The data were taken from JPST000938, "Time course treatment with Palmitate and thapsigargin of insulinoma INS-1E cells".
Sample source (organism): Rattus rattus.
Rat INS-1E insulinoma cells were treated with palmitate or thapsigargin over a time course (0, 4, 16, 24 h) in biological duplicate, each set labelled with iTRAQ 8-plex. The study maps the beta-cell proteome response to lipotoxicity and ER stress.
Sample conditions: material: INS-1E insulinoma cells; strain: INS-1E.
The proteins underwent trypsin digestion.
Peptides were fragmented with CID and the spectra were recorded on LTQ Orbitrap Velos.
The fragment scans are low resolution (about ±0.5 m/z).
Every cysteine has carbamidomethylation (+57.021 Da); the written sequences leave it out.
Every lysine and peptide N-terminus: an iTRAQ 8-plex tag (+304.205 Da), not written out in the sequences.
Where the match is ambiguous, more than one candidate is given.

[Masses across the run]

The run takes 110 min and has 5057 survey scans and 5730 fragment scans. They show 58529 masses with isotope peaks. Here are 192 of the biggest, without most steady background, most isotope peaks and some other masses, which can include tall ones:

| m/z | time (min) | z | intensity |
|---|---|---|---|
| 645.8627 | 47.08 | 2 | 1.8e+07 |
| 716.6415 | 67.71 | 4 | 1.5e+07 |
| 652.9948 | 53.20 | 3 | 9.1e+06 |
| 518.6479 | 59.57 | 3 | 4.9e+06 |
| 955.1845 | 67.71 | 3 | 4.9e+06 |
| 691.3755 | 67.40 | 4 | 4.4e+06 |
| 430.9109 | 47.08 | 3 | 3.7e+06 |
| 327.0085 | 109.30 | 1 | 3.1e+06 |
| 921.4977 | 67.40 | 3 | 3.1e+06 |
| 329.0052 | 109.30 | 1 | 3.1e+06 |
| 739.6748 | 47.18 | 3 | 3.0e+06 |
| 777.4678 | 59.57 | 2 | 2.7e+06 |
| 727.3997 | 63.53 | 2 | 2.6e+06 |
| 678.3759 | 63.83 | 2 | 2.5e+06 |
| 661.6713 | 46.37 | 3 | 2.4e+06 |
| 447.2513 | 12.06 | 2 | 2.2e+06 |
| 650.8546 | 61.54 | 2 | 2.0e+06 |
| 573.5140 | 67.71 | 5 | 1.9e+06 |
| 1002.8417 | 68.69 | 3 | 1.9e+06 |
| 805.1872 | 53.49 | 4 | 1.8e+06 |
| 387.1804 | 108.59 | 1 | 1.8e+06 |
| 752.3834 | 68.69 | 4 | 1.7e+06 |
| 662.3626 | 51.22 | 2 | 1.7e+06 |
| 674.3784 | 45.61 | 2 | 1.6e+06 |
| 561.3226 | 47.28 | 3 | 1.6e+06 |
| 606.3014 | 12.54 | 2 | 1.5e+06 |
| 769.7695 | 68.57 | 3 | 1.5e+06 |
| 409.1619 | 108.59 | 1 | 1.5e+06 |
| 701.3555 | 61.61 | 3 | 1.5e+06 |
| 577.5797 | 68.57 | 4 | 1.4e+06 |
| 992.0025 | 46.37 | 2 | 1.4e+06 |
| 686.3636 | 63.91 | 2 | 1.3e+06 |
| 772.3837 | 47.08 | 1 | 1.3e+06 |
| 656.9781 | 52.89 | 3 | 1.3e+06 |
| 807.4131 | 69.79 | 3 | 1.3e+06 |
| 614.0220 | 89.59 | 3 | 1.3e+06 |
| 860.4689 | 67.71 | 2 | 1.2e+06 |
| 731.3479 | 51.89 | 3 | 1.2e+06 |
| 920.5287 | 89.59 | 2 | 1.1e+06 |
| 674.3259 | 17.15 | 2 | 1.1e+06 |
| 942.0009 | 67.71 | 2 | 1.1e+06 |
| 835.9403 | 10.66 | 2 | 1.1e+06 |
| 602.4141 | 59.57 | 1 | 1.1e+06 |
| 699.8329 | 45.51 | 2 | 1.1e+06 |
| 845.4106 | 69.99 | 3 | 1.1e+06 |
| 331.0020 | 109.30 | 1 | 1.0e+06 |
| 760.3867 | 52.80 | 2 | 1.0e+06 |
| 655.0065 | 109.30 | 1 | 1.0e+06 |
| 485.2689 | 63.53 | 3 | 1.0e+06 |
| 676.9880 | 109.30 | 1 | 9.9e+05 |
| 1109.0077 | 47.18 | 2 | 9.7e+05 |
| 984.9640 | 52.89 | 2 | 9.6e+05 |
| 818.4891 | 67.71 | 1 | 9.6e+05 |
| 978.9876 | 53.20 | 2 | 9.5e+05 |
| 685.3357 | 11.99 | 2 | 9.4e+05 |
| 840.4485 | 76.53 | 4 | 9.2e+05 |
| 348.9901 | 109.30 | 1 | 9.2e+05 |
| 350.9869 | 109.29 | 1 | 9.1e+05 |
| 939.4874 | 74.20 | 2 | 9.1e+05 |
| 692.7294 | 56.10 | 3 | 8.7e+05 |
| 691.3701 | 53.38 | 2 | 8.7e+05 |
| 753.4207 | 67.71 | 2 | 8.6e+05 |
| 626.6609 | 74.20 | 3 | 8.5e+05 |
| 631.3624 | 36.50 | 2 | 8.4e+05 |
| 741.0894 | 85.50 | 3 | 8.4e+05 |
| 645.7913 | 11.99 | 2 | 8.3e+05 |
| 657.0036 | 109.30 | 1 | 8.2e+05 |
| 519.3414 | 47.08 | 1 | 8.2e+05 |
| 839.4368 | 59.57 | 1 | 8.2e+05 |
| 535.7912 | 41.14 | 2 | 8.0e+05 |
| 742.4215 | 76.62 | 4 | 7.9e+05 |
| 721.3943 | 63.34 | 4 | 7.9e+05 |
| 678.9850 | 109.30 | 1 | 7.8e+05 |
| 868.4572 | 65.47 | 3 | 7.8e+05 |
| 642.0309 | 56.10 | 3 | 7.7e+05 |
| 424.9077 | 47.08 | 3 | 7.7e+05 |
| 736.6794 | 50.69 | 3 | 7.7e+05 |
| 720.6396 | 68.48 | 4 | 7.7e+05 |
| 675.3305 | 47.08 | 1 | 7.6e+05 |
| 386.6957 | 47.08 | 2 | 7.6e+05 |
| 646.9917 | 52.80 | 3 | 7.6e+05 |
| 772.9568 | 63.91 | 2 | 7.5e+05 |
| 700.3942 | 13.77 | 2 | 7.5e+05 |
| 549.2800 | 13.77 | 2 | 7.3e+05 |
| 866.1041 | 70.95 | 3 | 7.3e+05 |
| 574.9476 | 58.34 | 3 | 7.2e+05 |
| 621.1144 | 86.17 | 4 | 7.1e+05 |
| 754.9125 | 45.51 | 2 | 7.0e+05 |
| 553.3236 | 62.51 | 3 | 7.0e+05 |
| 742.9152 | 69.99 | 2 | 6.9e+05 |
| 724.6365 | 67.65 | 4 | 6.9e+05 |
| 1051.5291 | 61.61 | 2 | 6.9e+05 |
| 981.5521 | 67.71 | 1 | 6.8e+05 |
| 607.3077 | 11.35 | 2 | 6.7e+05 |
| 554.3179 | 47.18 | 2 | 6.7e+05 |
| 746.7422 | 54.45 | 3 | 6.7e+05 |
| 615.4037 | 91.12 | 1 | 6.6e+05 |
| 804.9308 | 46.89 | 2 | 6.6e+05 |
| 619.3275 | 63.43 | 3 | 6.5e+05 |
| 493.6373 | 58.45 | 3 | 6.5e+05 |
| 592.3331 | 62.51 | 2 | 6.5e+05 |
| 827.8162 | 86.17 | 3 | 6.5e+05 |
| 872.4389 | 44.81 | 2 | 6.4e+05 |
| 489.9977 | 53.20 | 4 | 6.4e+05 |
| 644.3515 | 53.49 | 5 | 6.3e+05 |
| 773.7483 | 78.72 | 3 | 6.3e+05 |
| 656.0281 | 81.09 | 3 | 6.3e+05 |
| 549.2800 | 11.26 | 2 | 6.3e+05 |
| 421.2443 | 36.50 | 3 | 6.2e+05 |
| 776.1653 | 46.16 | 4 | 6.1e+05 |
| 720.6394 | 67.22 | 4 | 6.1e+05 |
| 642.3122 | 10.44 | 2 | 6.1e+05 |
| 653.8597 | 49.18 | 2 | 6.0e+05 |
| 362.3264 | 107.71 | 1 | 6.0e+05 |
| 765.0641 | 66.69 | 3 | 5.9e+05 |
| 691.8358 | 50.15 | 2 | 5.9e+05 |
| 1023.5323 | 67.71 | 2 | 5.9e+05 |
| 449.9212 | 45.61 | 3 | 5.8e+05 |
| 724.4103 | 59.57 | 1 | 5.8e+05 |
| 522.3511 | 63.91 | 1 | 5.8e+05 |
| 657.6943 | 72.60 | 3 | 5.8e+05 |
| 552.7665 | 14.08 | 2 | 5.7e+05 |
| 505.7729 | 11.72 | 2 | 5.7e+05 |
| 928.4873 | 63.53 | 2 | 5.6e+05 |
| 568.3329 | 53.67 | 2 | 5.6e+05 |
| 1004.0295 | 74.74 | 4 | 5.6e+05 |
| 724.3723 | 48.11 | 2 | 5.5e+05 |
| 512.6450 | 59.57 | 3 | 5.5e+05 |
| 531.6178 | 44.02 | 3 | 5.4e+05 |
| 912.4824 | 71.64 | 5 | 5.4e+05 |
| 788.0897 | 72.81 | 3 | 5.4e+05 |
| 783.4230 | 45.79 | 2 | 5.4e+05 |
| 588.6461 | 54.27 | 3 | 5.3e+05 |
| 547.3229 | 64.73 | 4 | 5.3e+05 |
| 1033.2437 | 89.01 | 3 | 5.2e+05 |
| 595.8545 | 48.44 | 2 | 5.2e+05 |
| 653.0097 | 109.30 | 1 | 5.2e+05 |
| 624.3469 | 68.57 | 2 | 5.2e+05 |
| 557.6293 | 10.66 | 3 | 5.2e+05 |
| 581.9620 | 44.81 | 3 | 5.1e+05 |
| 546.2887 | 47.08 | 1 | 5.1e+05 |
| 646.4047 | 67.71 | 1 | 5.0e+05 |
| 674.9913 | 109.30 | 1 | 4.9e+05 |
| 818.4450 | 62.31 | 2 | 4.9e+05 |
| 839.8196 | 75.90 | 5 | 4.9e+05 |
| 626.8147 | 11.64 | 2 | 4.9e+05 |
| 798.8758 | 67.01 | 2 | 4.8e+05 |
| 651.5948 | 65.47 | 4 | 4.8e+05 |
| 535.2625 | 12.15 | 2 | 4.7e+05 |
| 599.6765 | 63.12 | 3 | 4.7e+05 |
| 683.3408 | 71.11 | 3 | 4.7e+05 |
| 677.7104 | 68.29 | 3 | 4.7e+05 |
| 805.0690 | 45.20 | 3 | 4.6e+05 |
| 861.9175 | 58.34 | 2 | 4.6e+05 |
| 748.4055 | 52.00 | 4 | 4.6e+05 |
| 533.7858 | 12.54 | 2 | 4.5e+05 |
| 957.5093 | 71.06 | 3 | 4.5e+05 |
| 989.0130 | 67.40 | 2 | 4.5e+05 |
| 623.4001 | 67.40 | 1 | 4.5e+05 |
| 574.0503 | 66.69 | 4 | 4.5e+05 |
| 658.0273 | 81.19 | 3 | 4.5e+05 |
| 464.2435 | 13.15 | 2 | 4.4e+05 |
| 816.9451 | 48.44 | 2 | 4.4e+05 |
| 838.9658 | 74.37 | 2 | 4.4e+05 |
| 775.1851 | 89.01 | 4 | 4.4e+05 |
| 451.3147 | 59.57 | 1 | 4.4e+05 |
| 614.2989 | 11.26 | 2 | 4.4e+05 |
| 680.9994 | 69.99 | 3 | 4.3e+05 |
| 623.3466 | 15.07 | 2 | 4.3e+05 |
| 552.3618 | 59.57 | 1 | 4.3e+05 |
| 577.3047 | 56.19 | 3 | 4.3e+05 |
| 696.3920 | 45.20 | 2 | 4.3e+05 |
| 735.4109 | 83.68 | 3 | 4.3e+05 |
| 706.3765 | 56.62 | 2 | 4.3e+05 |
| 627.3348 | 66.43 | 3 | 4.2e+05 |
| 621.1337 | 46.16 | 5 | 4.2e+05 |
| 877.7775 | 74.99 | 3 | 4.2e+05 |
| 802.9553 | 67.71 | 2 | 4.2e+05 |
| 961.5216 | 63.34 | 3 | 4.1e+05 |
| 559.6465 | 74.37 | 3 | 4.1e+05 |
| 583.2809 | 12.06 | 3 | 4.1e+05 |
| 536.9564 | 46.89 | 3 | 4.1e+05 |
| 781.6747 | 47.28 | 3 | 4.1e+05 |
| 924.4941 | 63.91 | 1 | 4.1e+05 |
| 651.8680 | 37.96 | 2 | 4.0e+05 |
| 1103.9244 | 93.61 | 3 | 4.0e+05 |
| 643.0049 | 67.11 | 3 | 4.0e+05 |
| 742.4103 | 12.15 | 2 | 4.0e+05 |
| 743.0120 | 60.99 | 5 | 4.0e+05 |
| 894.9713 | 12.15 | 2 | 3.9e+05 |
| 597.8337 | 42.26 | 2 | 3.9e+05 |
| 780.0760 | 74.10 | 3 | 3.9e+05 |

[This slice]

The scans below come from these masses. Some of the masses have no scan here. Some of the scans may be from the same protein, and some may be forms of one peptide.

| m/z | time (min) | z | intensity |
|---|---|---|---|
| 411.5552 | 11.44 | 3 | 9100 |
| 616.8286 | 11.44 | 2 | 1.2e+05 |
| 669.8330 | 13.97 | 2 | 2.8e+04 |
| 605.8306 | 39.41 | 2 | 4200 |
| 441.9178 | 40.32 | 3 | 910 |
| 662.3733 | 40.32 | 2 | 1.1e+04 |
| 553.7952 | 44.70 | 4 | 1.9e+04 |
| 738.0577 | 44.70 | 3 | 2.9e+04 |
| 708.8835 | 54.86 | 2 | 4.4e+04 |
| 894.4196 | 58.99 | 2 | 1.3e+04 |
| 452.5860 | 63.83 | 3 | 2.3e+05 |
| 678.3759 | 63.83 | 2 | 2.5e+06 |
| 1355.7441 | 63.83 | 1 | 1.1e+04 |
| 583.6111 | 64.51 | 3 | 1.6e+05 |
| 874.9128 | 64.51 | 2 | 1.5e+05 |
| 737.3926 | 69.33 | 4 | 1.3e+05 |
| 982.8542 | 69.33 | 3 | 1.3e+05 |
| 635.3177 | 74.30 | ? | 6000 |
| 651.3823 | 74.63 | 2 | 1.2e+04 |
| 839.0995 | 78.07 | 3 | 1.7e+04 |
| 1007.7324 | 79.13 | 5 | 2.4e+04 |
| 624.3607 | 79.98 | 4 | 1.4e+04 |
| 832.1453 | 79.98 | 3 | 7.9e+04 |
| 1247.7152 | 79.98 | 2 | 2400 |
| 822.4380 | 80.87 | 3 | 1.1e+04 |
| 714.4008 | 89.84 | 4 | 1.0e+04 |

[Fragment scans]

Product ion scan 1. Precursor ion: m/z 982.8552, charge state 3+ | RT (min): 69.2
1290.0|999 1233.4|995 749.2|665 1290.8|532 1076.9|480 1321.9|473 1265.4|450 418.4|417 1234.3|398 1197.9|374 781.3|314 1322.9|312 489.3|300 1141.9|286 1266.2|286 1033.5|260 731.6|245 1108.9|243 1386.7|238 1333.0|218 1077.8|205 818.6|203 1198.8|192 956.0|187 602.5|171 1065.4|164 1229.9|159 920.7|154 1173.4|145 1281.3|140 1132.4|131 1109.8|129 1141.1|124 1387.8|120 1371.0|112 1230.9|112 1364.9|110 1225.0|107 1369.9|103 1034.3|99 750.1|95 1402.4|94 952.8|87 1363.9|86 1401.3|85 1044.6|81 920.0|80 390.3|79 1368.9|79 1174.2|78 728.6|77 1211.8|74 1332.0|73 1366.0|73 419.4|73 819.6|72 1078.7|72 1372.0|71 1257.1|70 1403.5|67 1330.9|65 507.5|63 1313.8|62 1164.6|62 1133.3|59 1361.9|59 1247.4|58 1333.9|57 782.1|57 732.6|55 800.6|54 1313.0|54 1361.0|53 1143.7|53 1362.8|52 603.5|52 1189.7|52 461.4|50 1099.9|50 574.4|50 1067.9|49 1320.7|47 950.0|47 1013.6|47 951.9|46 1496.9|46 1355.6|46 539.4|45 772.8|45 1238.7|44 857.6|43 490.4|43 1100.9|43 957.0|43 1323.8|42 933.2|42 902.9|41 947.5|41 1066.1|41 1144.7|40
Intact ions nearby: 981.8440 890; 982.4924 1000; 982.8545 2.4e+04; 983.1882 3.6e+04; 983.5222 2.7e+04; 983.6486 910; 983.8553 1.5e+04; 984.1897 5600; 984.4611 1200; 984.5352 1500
Top hit: LALESPEVQDLQLEREM(+15.99)ALATNR 99%
Protein: Vacuolar protein sorting 37C (Yeast) (Predicted) (Vps37c, M0R461, Rattus norvegicus)
Fragment matches:
418.4  b1
419.4  b1 isotope
489.3  b2
490.4  b2 isotope
539.4  y9 2+
574.4  y5
602.5  b3
603.5  b3 isotope
731.6  b4
732.6  b4 isotope
781.3  y13 2+
800.6  b5-H2O
818.6  b5
819.6  b5 isotope
1013.6  b15 2+
1044.6  b7
1065.4  y18 2+
1108.9  y19 2+
1143.7  b8
1144.7  b8 isotope
1173.4  y20 2+
1229.9  y21 2+
1265.4  y22 2+
1368.9  b10-H2O
1386.7  b10 or b22 2+

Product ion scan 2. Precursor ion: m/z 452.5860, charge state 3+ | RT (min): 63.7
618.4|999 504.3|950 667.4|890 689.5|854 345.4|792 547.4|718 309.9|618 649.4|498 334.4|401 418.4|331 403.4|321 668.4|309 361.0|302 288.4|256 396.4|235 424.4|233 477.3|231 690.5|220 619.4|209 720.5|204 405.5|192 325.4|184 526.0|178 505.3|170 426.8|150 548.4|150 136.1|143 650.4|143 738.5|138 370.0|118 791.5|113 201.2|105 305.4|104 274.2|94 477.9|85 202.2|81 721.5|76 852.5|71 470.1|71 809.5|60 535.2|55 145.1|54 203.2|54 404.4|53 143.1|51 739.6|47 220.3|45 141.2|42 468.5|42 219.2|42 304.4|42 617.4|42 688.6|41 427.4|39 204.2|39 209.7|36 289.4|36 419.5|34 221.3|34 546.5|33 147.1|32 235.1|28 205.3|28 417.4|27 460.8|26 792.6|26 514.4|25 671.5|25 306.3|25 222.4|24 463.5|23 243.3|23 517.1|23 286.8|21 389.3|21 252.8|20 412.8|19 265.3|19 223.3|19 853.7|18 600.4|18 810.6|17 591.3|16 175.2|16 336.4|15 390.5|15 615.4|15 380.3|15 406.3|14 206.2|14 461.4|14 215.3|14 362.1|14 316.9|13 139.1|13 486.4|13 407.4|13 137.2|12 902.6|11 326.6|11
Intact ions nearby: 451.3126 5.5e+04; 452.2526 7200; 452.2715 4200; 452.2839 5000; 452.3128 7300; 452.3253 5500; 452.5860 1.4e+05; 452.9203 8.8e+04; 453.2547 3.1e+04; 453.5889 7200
Top hit: LEAAYTDLR 99%
Protein: Tubulin-specific chaperone A (Tbca, Q6PEC1, Rattus norvegicus)
Fragment matches:
136.1  imm(Y)
252.8  y4 2+
274.2  b2 2+
288.4  y2
309.9  b3 2+
325.4  y5-H2O 2+
334.4  y5 2+
345.4  b4 2+
370.0  y6 2+
396.4  y7-H2O 2+
403.4  y3
404.4  y3 isotope
405.5  y7 2+
418.4  b1
419.5  b1 isotope
426.8  b5 2+
477.3  b6 2+
504.3  y4
505.3  y4 isotope
526.0  b7-H2O 2+
547.4  b2
548.4  b2 isotope
618.4  b3
619.4  b3 isotope
667.4  y5
668.4  y5 isotope
671.5  b4-H2O
689.5  b4
690.5  b4 isotope
720.5  y6-H2O
738.5  y6
739.6  y6 isotope
809.5  y7
810.6  y7 isotope
852.5  b5
853.7  b5 isotope

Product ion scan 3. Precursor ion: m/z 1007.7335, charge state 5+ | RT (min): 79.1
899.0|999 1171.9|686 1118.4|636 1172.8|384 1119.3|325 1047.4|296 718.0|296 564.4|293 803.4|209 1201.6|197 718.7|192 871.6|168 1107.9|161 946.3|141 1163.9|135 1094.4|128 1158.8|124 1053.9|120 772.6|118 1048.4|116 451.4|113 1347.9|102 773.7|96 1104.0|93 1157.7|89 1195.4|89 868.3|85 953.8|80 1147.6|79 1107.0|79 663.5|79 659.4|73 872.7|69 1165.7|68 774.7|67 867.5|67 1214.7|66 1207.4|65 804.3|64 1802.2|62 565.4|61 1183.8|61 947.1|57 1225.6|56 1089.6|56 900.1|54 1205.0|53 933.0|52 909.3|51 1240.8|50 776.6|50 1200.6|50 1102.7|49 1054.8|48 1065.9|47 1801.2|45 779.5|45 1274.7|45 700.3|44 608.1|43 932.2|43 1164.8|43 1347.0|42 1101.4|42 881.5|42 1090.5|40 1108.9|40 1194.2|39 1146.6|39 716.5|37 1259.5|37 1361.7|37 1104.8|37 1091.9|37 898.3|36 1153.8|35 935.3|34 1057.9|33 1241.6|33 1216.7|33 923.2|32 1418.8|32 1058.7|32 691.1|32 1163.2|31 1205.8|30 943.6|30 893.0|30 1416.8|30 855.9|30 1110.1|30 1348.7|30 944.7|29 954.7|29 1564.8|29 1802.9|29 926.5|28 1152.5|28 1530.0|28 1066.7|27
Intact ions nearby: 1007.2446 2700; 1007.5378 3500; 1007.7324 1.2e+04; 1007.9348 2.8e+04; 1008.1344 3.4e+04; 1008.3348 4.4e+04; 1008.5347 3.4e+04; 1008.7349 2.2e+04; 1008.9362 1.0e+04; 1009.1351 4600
Top hit: unidentified

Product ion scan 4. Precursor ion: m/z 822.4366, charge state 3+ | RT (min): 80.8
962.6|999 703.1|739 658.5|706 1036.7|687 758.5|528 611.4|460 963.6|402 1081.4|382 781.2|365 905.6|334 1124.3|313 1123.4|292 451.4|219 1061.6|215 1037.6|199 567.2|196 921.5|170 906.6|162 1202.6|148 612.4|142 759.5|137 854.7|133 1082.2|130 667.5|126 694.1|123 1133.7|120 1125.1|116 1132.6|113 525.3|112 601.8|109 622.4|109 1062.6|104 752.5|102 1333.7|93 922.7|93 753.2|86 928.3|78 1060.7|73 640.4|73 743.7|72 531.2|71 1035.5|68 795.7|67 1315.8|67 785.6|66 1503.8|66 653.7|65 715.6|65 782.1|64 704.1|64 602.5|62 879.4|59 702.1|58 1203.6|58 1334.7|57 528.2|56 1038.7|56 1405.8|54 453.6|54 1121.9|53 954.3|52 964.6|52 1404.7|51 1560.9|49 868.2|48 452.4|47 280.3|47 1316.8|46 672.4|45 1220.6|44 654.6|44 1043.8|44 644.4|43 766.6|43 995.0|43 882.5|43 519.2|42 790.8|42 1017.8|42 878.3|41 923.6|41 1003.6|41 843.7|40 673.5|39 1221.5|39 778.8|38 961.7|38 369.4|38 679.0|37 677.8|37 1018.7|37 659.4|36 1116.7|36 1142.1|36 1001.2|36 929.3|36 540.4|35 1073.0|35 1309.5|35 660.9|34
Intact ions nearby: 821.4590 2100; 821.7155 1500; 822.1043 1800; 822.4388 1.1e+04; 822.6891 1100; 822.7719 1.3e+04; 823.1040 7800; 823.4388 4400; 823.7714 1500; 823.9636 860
Top hit: M(+15.99)GIGELDPSIAVGFFCK 99%
Protein: Cysteine protease ATG4B (Atg4b, A0A0G2QC33, Rattus norvegicus)
Fragment matches:
451.4  y1
567.2  b8 2+ or y7 2+
601.8  b9-H2O 2+
611.4  y2
612.4  y2 isotope
622.4  b3
694.1  b11-H2O 2+
703.1  b11 2+
715.6  y10 2+
752.5  b12 2+
758.5  y3
759.5  y3 isotope
781.2  b13 2+
854.7  b14 2+
905.6  y4
906.6  y4 isotope
921.5  b6
962.6  y5
963.6  y5 isotope
1036.7  b7
1037.6  b7 isotope
1061.6  y6
1062.6  y6 isotope
1132.6  y7
1133.7  b8
1202.6  b9-H2O
1203.6  b9-H2O isotope
1220.6  b9
1221.5  b9 isotope
1333.7  b10
1334.7  b10 isotope
1404.7  b11
1405.8  b11 isotope
1503.8  b12
1560.9  b13

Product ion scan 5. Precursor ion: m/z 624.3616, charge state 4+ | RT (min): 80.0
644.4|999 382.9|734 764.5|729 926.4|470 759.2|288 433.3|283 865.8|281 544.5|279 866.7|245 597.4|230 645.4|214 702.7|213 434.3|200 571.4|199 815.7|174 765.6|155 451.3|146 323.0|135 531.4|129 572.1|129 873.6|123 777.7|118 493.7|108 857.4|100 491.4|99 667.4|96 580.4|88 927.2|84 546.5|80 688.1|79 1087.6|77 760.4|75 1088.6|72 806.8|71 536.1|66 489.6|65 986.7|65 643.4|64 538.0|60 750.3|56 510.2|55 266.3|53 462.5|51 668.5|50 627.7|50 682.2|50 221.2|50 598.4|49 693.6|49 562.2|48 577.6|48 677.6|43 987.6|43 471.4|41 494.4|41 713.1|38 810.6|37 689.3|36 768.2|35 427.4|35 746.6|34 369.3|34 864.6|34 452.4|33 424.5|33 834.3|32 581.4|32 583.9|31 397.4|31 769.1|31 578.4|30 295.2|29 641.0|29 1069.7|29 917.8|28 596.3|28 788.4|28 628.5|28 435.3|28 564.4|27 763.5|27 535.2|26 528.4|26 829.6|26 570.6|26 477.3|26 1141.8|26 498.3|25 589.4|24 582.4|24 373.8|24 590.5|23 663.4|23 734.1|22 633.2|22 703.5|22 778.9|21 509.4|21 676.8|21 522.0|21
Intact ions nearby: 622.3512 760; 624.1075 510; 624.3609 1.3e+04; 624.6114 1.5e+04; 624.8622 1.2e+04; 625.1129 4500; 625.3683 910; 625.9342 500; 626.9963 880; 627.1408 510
Top hit: EPLPSLEAVYLITPSEK 99%
Protein: Syntaxin-binding protein 1 (Stxbp1, P61765, Rattus norvegicus)
Fragment matches:
323.0  b3 2+
382.9  y4 2+
433.3  y1-H2O or y5 2+
451.3  y1
452.4  y1 isotope
531.4  b2
571.4  b8 2+
580.4  y2
581.4  y2 isotope
644.4  b3
645.4  b3 isotope
667.4  y3
702.7  b10 2+
759.2  b11 2+
764.5  y4
765.6  y4 isotope
777.7  y11 2+
815.7  b12 2+
926.4  y14 2+
1141.8  b8

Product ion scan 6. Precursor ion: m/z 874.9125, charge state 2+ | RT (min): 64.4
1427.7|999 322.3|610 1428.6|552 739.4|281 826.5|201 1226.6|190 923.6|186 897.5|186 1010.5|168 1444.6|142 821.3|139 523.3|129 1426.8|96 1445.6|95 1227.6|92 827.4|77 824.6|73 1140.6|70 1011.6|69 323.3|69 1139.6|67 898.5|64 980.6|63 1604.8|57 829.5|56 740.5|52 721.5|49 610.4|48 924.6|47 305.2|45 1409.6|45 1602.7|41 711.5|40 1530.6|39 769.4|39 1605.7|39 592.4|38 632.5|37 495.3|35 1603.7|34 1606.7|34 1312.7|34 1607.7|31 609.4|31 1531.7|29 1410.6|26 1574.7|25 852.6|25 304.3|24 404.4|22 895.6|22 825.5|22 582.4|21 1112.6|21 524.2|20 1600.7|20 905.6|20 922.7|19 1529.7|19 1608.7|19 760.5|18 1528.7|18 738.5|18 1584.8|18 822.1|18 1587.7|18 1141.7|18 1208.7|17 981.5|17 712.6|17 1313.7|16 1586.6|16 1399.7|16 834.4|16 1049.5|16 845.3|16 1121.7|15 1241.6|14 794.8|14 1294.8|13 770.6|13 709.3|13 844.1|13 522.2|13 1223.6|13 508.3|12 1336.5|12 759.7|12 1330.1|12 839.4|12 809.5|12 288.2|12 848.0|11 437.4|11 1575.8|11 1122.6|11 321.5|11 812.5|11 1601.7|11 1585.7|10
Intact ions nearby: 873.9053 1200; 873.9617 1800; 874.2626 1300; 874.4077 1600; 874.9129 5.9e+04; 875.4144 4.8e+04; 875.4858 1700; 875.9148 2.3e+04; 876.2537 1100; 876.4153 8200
Top hit: W(+31.99)SELAGCTADFR 90%
Protein: Lman2 protein (Lman2, B0BNG3, Rattus norvegicus)
Fragment matches:
304.3  y2-H2O
305.2  y2-NH3
322.3  y2
495.3  a1
523.3  b1
524.2  b1 isotope
582.4  a2
609.4  y5
610.4  b2
711.5  a3
721.5  b3-H2O
739.4  b3
740.5  b3 isotope
769.4  y6
770.6  y6 isotope
824.6  a4
826.5  y7
827.4  y7 isotope
852.6  b4
895.6  a5
897.5  y8
898.5  y8 isotope
923.6  b5
924.6  b5 isotope
980.6  b6
981.5  b6 isotope
1010.5  y9
1011.6  y9 isotope
1112.6  a7
1139.6  y10
1140.6  b7
1141.7  b7 isotope
1226.6  y11
1227.6  y11 isotope
1312.7  b9
1313.7  b9 isotope
1409.6  b10-H2O
1410.6  b10-H2O isotope
1427.7  b10
1428.6  b10 isotope
1574.7  b11
1575.8  b11 isotope

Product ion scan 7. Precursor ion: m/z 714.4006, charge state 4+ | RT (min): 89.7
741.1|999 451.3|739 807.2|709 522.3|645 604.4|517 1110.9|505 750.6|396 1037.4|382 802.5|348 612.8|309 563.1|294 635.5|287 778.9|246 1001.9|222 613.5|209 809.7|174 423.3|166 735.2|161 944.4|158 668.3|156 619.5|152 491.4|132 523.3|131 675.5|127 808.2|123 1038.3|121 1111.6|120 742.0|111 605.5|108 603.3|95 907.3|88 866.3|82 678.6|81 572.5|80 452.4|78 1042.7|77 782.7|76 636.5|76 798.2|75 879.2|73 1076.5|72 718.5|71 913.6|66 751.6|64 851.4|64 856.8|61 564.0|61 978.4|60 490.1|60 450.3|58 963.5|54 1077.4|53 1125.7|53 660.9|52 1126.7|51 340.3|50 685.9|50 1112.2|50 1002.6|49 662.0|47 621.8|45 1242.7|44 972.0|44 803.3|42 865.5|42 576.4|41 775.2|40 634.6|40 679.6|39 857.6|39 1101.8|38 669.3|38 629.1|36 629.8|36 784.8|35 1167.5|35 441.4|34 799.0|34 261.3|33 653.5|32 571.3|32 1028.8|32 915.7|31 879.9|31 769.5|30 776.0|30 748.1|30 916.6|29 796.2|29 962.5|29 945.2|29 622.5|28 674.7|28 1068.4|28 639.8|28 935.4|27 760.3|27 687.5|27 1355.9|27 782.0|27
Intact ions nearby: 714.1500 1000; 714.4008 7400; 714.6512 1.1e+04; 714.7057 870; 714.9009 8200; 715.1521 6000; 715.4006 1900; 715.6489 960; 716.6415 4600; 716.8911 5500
Top hit: GELVPLETVLDM(+15.99)LRDAM(+15.99)LAK 99%
Protein: Adenylate kinase isoenzyme 1 (Ak1, P39069, Rattus norvegicus)
Fragment matches:
451.3  y1
452.4  y1 isotope
491.4  b2
522.3  y2
523.3  y2 isotope
563.1  y7 2+
576.4  a3
604.4  b3
605.5  b3 isotope
619.5  y8 2+
635.5  y3
636.5  y3 isotope
675.5  a4
678.6  b10 2+
750.6  y10 2+
807.2  y11 2+
809.7  b12 2+
866.3  b13 2+
907.3  y13 2+
913.6  b6
944.4  b14 2+
1001.9  b15 2+
1037.4  b16 2+
1042.7  b7
1110.9  b17 2+
1125.7  b8-H2O
1242.7  b9
1355.9  b10

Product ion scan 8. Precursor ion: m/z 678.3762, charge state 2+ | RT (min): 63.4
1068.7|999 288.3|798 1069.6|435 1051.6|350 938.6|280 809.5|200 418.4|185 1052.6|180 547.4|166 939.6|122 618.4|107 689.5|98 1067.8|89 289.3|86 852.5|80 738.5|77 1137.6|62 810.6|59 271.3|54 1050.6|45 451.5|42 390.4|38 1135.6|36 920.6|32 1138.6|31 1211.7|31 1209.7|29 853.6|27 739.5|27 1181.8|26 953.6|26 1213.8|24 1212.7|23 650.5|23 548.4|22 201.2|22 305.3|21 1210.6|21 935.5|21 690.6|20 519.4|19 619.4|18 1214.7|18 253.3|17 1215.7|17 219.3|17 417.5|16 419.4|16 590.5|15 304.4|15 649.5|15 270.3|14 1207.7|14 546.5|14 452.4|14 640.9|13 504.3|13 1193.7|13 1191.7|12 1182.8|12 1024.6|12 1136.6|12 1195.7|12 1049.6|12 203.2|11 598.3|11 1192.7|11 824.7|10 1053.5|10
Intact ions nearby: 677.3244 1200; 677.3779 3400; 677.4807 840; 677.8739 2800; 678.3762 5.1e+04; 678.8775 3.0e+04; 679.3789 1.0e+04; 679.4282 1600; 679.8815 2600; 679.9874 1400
Same neutral mass as scan 2, at another charge and at about the same time. The peaks in common include scan 2's b1, b2, b3, b4, b5, y2, y6 and y7.
Top hit: LEAAYTDLR 99%
Protein: Tubulin-specific chaperone A (Tbca, Q6PEC1, Rattus norvegicus)
Fragment matches:
271.3  y2-NH3
288.3  y2
390.4  a1
418.4  b1
419.4  b1 isotope
547.4  b2
548.4  b2 isotope
618.4  b3
619.4  b3 isotope
650.5  y5-NH3
689.5  b4
690.6  b4 isotope
738.5  y6
739.5  y6 isotope
809.5  y7
810.6  y7 isotope
852.5  b5
853.6  b5 isotope
920.6  y8-H2O
935.5  b6-H2O
938.6  y8
939.6  y8 isotope
953.6  b6
1050.6  b7-H2O
1051.6  b7-NH3
1052.6  b7-NH3 isotope
1068.7  b7
1069.6  b7 isotope
1181.8  b8
1182.8  b8 isotope

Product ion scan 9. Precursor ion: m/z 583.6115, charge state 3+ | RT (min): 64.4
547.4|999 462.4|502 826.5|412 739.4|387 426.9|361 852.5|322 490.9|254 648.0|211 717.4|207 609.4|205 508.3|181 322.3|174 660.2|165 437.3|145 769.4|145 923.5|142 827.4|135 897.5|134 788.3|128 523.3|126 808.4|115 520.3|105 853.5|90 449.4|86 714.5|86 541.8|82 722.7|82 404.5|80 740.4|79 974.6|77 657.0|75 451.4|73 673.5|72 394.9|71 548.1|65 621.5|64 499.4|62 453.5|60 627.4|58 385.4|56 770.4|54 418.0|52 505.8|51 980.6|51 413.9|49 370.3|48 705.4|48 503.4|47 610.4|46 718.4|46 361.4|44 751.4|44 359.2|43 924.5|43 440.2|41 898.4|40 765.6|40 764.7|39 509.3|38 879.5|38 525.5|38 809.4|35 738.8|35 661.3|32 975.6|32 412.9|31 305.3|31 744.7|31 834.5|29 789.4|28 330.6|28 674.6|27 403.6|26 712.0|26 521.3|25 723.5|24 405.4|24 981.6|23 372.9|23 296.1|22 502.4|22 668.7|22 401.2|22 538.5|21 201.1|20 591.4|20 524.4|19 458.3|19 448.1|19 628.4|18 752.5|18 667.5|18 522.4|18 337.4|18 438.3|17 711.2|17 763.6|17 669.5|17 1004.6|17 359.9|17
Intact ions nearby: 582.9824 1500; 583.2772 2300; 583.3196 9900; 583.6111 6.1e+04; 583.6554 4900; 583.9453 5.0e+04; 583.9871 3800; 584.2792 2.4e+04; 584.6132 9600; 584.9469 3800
The same neutral mass as scan 6, at another charge and at about the same time. Shared peaks include scan 6's b4, b5, b6, y2, y5, y6, y7 and y8.
Top hit: W(+31.99)SELAGCTADFR 90%
Protein: Lman2 protein (Lman2, B0BNG3, Rattus norvegicus)
Fragment matches:
322.3  y2
426.9  b4 2+
437.3  y3
438.3  y3 isotope
449.4  y8 2+
462.4  b5 2+
490.9  b6 2+
505.8  y9 2+
508.3  y4
509.3  y4 isotope
523.3  b1
524.4  b1 isotope
591.4  y5-H2O
609.4  y5
648.0  b9-H2O 2+
714.5  b10 2+
739.4  b3
740.4  b3 isotope
769.4  y6
770.4  y6 isotope
788.3  b11 2+
808.4  y7-H2O
826.5  y7
827.4  y7 isotope
834.5  b4-H2O
852.5  b4
853.5  b4 isotope
897.5  y8
898.4  y8 isotope
923.5  b5
924.5  b5 isotope
980.6  b6
981.6  b6 isotope

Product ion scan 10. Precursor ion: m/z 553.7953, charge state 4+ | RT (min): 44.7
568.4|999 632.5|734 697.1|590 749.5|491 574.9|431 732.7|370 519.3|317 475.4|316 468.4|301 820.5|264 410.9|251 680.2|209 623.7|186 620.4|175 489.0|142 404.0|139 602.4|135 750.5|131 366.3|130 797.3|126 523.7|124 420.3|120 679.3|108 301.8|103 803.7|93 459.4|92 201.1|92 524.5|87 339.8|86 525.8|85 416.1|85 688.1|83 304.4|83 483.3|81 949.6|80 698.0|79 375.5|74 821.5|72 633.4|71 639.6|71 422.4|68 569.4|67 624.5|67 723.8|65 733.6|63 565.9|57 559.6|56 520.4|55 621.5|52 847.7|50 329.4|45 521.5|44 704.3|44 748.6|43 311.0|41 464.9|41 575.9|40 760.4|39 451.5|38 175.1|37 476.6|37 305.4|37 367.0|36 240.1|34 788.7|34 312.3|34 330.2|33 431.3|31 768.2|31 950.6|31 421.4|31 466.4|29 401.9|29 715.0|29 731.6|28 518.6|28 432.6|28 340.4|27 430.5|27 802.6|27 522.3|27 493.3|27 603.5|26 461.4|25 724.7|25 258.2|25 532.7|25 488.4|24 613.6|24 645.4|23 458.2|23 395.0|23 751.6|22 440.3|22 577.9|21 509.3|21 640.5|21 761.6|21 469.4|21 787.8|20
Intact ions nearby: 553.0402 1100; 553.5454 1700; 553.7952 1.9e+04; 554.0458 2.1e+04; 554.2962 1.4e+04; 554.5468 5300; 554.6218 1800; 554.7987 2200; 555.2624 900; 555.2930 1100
Top hit: DVTEAEQAEEQAKR 99%
Protein: Transducin beta-like protein 3 (Tbl3, Q5U2W5, Rattus norvegicus)
Fragment matches:
175.1  y1
304.4  y2 2+
339.8  y3 2+
404.0  y4 2+
410.9  b5 2+
420.3  b1
421.4  b1 isotope
468.4  y5 2+
475.4  b6 2+
489.0  y10 3+
519.3  b2
520.4  b2 isotope
568.4  y7 2+
574.9  b8 2+
602.4  b3-H2O
603.5  b3-H2O isotope
620.4  b3
621.5  b3 isotope
632.5  y8 2+
688.1  y9-H2O 2+
697.1  y9 2+
732.7  y10 2+
749.5  b4
750.5  b4 isotope
797.3  y11 2+
803.7  b12 2+
820.5  b5
821.5  b5 isotope
949.6  b6
950.6  b6 isotope

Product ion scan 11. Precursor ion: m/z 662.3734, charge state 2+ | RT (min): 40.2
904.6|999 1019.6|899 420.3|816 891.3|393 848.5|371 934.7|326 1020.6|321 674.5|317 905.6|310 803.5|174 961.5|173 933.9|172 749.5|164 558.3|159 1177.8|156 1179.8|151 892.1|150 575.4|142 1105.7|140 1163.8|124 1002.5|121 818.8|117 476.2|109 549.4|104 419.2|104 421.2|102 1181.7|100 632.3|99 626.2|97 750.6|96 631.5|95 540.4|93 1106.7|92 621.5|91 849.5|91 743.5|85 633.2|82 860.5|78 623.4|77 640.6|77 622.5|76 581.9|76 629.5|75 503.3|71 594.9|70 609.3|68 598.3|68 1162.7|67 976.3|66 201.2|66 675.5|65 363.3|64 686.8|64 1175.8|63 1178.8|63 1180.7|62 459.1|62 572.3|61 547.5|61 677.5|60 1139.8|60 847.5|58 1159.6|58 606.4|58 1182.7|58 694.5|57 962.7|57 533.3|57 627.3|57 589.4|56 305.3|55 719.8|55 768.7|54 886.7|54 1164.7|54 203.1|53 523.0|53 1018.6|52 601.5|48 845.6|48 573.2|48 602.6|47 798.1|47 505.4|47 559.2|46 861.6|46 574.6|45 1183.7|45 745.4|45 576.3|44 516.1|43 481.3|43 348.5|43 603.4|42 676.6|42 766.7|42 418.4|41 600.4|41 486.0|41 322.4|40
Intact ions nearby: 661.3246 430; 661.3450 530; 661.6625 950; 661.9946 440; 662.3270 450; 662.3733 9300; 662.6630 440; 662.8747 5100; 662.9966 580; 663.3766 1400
Top hit: DTEVVLTSR 99%
Protein: Twinkle mtDNA helicase (Twnk, A0ABK0LFN5, Rattus norvegicus)
Fragment matches:
363.3  y3
420.3  b1
421.2  b1 isotope
503.3  b2-H2O
558.3  y5-NH3
559.2  y5-NH3 isotope
575.4  y5
576.3  y5 isotope
632.3  b3-H2O
674.5  y6
675.5  y6 isotope
749.5  b4
750.6  b4 isotope
803.5  y7
848.5  b5
849.5  b5 isotope
904.6  y8
905.6  y8 isotope
961.5  b6

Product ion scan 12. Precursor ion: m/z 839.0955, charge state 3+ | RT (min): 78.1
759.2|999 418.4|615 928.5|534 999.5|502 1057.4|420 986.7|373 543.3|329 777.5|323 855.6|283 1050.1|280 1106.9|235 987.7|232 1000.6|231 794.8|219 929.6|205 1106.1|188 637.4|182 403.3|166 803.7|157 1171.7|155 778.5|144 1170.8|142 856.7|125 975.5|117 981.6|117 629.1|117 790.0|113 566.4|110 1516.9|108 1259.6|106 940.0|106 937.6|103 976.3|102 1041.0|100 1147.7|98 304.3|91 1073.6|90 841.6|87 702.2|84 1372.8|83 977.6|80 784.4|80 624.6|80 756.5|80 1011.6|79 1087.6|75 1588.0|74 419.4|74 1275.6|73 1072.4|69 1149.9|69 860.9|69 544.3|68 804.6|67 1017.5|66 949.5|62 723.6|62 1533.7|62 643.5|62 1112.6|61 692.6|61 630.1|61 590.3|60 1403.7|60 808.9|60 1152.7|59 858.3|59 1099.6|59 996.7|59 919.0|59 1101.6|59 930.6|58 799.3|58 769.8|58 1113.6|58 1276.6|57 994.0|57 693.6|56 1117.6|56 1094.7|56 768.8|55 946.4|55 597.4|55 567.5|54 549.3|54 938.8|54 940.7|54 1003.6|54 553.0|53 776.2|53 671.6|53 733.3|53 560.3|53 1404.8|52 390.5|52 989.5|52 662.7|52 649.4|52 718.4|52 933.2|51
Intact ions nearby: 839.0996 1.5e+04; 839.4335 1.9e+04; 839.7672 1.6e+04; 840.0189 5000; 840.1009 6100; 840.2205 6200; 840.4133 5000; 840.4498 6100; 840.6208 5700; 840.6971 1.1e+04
Top hit: LPQLVDM(+15.99)SAQIASGM(+15.99)AYVER 99%
Protein: Proto-oncogene tyrosine-protein kinase Src (Src, Q9WUD9, Rattus norvegicus)
Fragment matches:
304.3  y2
403.3  y3
418.4  b1
419.4  b1 isotope
566.4  y4
567.5  y4 isotope
637.4  y5
643.5  b3
702.2  b10 2+
756.5  b4
759.2  b11 2+
784.4  y6
794.8  b12 2+
841.6  y7
855.6  b5
856.7  b5 isotope
928.5  y8
929.6  y8 isotope
940.0  b15 2+
975.5  b16 2+
999.5  y9
1000.6  y9 isotope
1057.4  b17 2+
1099.6  b7-H2O
1106.9  b18 2+
1112.6  y10
1117.6  b7
1516.9  b11
1588.0  b12

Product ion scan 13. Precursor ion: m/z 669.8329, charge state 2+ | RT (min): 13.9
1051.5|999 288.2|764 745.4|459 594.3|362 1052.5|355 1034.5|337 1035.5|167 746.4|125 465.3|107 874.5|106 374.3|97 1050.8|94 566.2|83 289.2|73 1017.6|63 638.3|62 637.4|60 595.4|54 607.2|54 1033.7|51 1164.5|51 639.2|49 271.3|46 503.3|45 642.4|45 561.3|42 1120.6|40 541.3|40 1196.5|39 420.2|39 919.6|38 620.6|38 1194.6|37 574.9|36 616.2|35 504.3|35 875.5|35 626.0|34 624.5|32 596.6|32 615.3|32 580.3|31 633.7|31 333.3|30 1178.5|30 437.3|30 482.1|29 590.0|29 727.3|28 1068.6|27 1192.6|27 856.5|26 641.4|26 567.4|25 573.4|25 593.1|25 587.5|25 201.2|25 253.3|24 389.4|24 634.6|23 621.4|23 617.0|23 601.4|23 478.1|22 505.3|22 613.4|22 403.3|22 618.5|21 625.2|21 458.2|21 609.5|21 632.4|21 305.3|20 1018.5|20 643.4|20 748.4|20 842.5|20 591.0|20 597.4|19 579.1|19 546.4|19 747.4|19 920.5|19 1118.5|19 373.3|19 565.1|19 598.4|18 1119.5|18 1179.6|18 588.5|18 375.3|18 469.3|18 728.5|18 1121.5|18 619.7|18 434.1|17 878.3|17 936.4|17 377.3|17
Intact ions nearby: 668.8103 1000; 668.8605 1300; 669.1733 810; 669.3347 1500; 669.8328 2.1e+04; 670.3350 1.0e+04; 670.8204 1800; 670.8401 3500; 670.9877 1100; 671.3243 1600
Top hit: CEPGSTDLR 99%
Protein: SH3-containing GRB2-like protein 3-interacting protein 1 (Sgip1, P0DJJ3, Rattus norvegicus)
Fragment matches:
271.3  y2-NH3
288.2  y2
403.3  y3
437.3  a1
465.3  b1
566.2  a2
573.4  y5-H2O
594.3  b2
595.4  b2 isotope
727.3  y7-H2O
745.4  y7
746.4  y7 isotope
748.4  b4
856.5  y8-H2O
874.5  y8
875.5  y8 isotope
1051.5  b7
1052.5  b7 isotope
1164.5  b8

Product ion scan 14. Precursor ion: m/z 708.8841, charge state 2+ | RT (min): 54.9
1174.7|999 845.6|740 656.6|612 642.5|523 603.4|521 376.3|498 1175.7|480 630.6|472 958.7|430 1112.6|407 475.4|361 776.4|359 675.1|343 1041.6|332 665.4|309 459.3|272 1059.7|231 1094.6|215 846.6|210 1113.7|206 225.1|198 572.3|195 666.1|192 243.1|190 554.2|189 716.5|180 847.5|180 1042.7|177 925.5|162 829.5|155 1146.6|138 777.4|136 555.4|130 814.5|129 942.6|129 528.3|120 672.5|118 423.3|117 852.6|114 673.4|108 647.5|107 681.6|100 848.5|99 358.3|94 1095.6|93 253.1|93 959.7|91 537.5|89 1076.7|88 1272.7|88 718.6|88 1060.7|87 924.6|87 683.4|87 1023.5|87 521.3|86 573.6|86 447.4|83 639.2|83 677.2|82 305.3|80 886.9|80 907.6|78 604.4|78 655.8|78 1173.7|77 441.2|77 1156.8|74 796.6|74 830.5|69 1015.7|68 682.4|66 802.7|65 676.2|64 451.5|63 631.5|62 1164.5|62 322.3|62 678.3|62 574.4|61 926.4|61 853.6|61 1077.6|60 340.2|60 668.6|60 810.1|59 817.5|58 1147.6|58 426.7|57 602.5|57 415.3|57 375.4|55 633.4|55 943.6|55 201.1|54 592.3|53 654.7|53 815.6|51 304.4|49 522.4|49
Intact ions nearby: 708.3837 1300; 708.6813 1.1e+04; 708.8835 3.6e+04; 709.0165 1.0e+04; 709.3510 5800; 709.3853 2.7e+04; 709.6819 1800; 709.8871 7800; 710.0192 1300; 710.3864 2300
Top hit: AVQLELTDHS 99%
Protein: Inducible T-cell co-stimulator ligand (Icoslg, F1LVL2, Rattus norvegicus)
Fragment matches:
243.1  y2
340.2  y3-H2O
358.3  y3
376.3  b1
441.2  y4-H2O
447.4  a2
459.3  y4
475.4  b2
521.3  y9 2+
572.3  y5
603.4  b3
604.4  b3 isotope
656.6  b9 2+
683.4  y6-H2O
716.5  b4
796.6  y7-H2O
814.5  y7
815.6  y7 isotope
845.6  b5
846.6  b5 isotope
925.5  y8-NH3
926.4  y8-NH3 isotope
942.6  y8
943.6  y8 isotope
958.7  b6
959.7  b6 isotope
1023.5  y9-H2O
1041.6  y9
1059.7  b7
1060.7  b7 isotope
1156.8  b8-H2O
1174.7  b8
1175.7  b8 isotope

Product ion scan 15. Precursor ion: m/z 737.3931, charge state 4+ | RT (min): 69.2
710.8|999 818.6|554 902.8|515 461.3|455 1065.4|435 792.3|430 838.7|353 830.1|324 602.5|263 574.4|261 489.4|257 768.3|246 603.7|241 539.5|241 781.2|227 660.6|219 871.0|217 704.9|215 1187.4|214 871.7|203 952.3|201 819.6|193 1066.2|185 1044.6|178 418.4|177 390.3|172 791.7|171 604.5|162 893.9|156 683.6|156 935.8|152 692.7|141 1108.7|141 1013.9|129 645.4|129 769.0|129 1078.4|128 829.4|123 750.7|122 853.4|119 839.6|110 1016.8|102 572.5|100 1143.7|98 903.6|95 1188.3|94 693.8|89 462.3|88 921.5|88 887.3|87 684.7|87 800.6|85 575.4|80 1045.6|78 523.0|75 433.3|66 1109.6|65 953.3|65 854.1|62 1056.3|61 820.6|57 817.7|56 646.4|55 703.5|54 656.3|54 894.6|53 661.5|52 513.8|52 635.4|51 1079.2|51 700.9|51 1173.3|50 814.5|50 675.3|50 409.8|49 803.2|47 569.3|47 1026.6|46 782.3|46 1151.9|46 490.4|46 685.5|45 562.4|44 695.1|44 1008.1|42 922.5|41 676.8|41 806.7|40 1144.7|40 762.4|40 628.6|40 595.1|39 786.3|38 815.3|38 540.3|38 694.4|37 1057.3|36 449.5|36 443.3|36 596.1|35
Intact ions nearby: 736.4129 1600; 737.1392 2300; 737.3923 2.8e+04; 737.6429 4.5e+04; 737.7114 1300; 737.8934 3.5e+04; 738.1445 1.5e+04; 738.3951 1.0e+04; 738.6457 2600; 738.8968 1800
The same neutral mass as scan 1, in a different charge state and at about the same time. The peaks in common include that scan's b7, b8, b15 2+, y5, y9 2+, y13 2+, y18 2+ and y19 2+.
Top hit: LALESPEVQDLQLEREM(+15.99)ALATNR 99%
Protein: Vacuolar protein sorting 37C (Yeast) (Predicted) (Vps37c, M0R461, Rattus norvegicus)
Fragment matches:
390.3  y3
418.4  b1
443.3  y4-H2O
461.3  y4
462.3  y4 isotope
489.4  b2
490.4  b2 isotope
539.5  y9 2+
574.4  y5
575.4  y5 isotope
602.5  b3
645.4  y6
646.4  y6 isotope
660.6  y11 2+
710.8  y18 3+
750.7  b11 2+
781.2  y13 2+
792.3  y7
800.6  b5-H2O
818.6  b5
819.6  b5 isotope
838.7  y14 2+
871.0  b13 2+
902.8  y15 2+
921.5  y8
922.5  y8 isotope
935.8  b14 2+
952.3  y16 2+
1013.9  b15 2+
1016.8  y17 2+
1026.6  b7-H2O
1044.6  b7
1045.6  b7 isotope
1065.4  y18 2+
1078.4  b16 2+
1108.7  y19 2+
1143.7  b8
1144.7  b8 isotope
1187.4  b18 2+

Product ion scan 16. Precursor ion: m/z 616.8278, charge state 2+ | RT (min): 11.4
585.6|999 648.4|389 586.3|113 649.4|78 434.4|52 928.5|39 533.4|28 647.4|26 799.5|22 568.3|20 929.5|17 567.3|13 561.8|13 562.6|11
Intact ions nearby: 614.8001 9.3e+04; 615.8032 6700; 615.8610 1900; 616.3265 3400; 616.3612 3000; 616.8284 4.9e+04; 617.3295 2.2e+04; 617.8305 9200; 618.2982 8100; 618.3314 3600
Top hit: EVDPQGQR 90%
Protein: Dynamin-1 (Dnm1, P21575, Rattus norvegicus)
Fragment matches:
434.4  b1
533.4  b2
568.3  y5-NH3
585.6  y5
648.4  b3
649.4  b3 isotope
799.5  y7

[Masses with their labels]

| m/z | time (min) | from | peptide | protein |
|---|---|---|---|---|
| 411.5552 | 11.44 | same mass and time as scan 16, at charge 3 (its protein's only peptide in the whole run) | EVDPQGQR | Dnm1 (rests on one peptide) |
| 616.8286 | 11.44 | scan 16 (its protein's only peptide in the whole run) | EVDPQGQR | Dnm1 (rests on one peptide) |
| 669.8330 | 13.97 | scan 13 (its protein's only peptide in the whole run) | CEPGSTDLR | Sgip1 (rests on one peptide) |
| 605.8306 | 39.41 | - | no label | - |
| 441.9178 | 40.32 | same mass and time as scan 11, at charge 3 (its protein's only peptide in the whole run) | DTEVVLTSR | Twnk (rests on one peptide) |
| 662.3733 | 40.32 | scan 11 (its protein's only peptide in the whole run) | DTEVVLTSR | Twnk (rests on one peptide) |
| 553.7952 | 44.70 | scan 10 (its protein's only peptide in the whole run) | DVTEAEQAEEQAKR | Tbl3 (rests on one peptide) |
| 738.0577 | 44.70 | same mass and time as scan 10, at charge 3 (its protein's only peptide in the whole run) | DVTEAEQAEEQAKR | Tbl3 (rests on one peptide) |
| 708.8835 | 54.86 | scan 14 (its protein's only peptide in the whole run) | AVQLELTDHS | Icoslg (rests on one peptide) |
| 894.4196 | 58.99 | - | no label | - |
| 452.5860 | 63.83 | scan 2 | LEAAYTDLR | Tbca |
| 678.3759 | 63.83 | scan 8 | LEAAYTDLR | Tbca |
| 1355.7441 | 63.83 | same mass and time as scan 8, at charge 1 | LEAAYTDLR | Tbca |
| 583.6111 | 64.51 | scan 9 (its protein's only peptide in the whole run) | W(+31.99)SELAGCTADFR | Lman2 (rests on one peptide) |
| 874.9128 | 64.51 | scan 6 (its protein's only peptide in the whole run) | W(+31.99)SELAGCTADFR | Lman2 (rests on one peptide) |
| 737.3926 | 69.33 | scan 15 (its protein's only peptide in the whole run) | LALESPEVQDLQLEREM(+15.99)ALATNR | Vps37c (rests on one peptide) |
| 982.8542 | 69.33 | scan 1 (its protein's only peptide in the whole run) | LALESPEVQDLQLEREM(+15.99)ALATNR | Vps37c (rests on one peptide) |
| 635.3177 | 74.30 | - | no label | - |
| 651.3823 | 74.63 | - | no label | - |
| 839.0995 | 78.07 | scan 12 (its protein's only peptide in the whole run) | LPQLVDM(+15.99)SAQIASGM(+15.99)AYVER | Src (rests on one peptide) |
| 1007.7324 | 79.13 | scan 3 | no label | - |
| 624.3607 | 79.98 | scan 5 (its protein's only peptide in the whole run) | EPLPSLEAVYLITPSEK | Stxbp1 (rests on one peptide) |
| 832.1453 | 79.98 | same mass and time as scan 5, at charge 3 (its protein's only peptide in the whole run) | EPLPSLEAVYLITPSEK | Stxbp1 (rests on one peptide) |
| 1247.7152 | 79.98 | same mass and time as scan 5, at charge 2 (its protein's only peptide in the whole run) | EPLPSLEAVYLITPSEK | Stxbp1 (rests on one peptide) |
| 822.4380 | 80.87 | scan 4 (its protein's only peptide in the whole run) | M(+15.99)GIGELDPSIAVGFFCK | Atg4b (rests on one peptide) |
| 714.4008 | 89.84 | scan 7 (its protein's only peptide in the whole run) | GELVPLETVLDM(+15.99)LRDAM(+15.99)LAK | Ak1 (rests on one peptide) |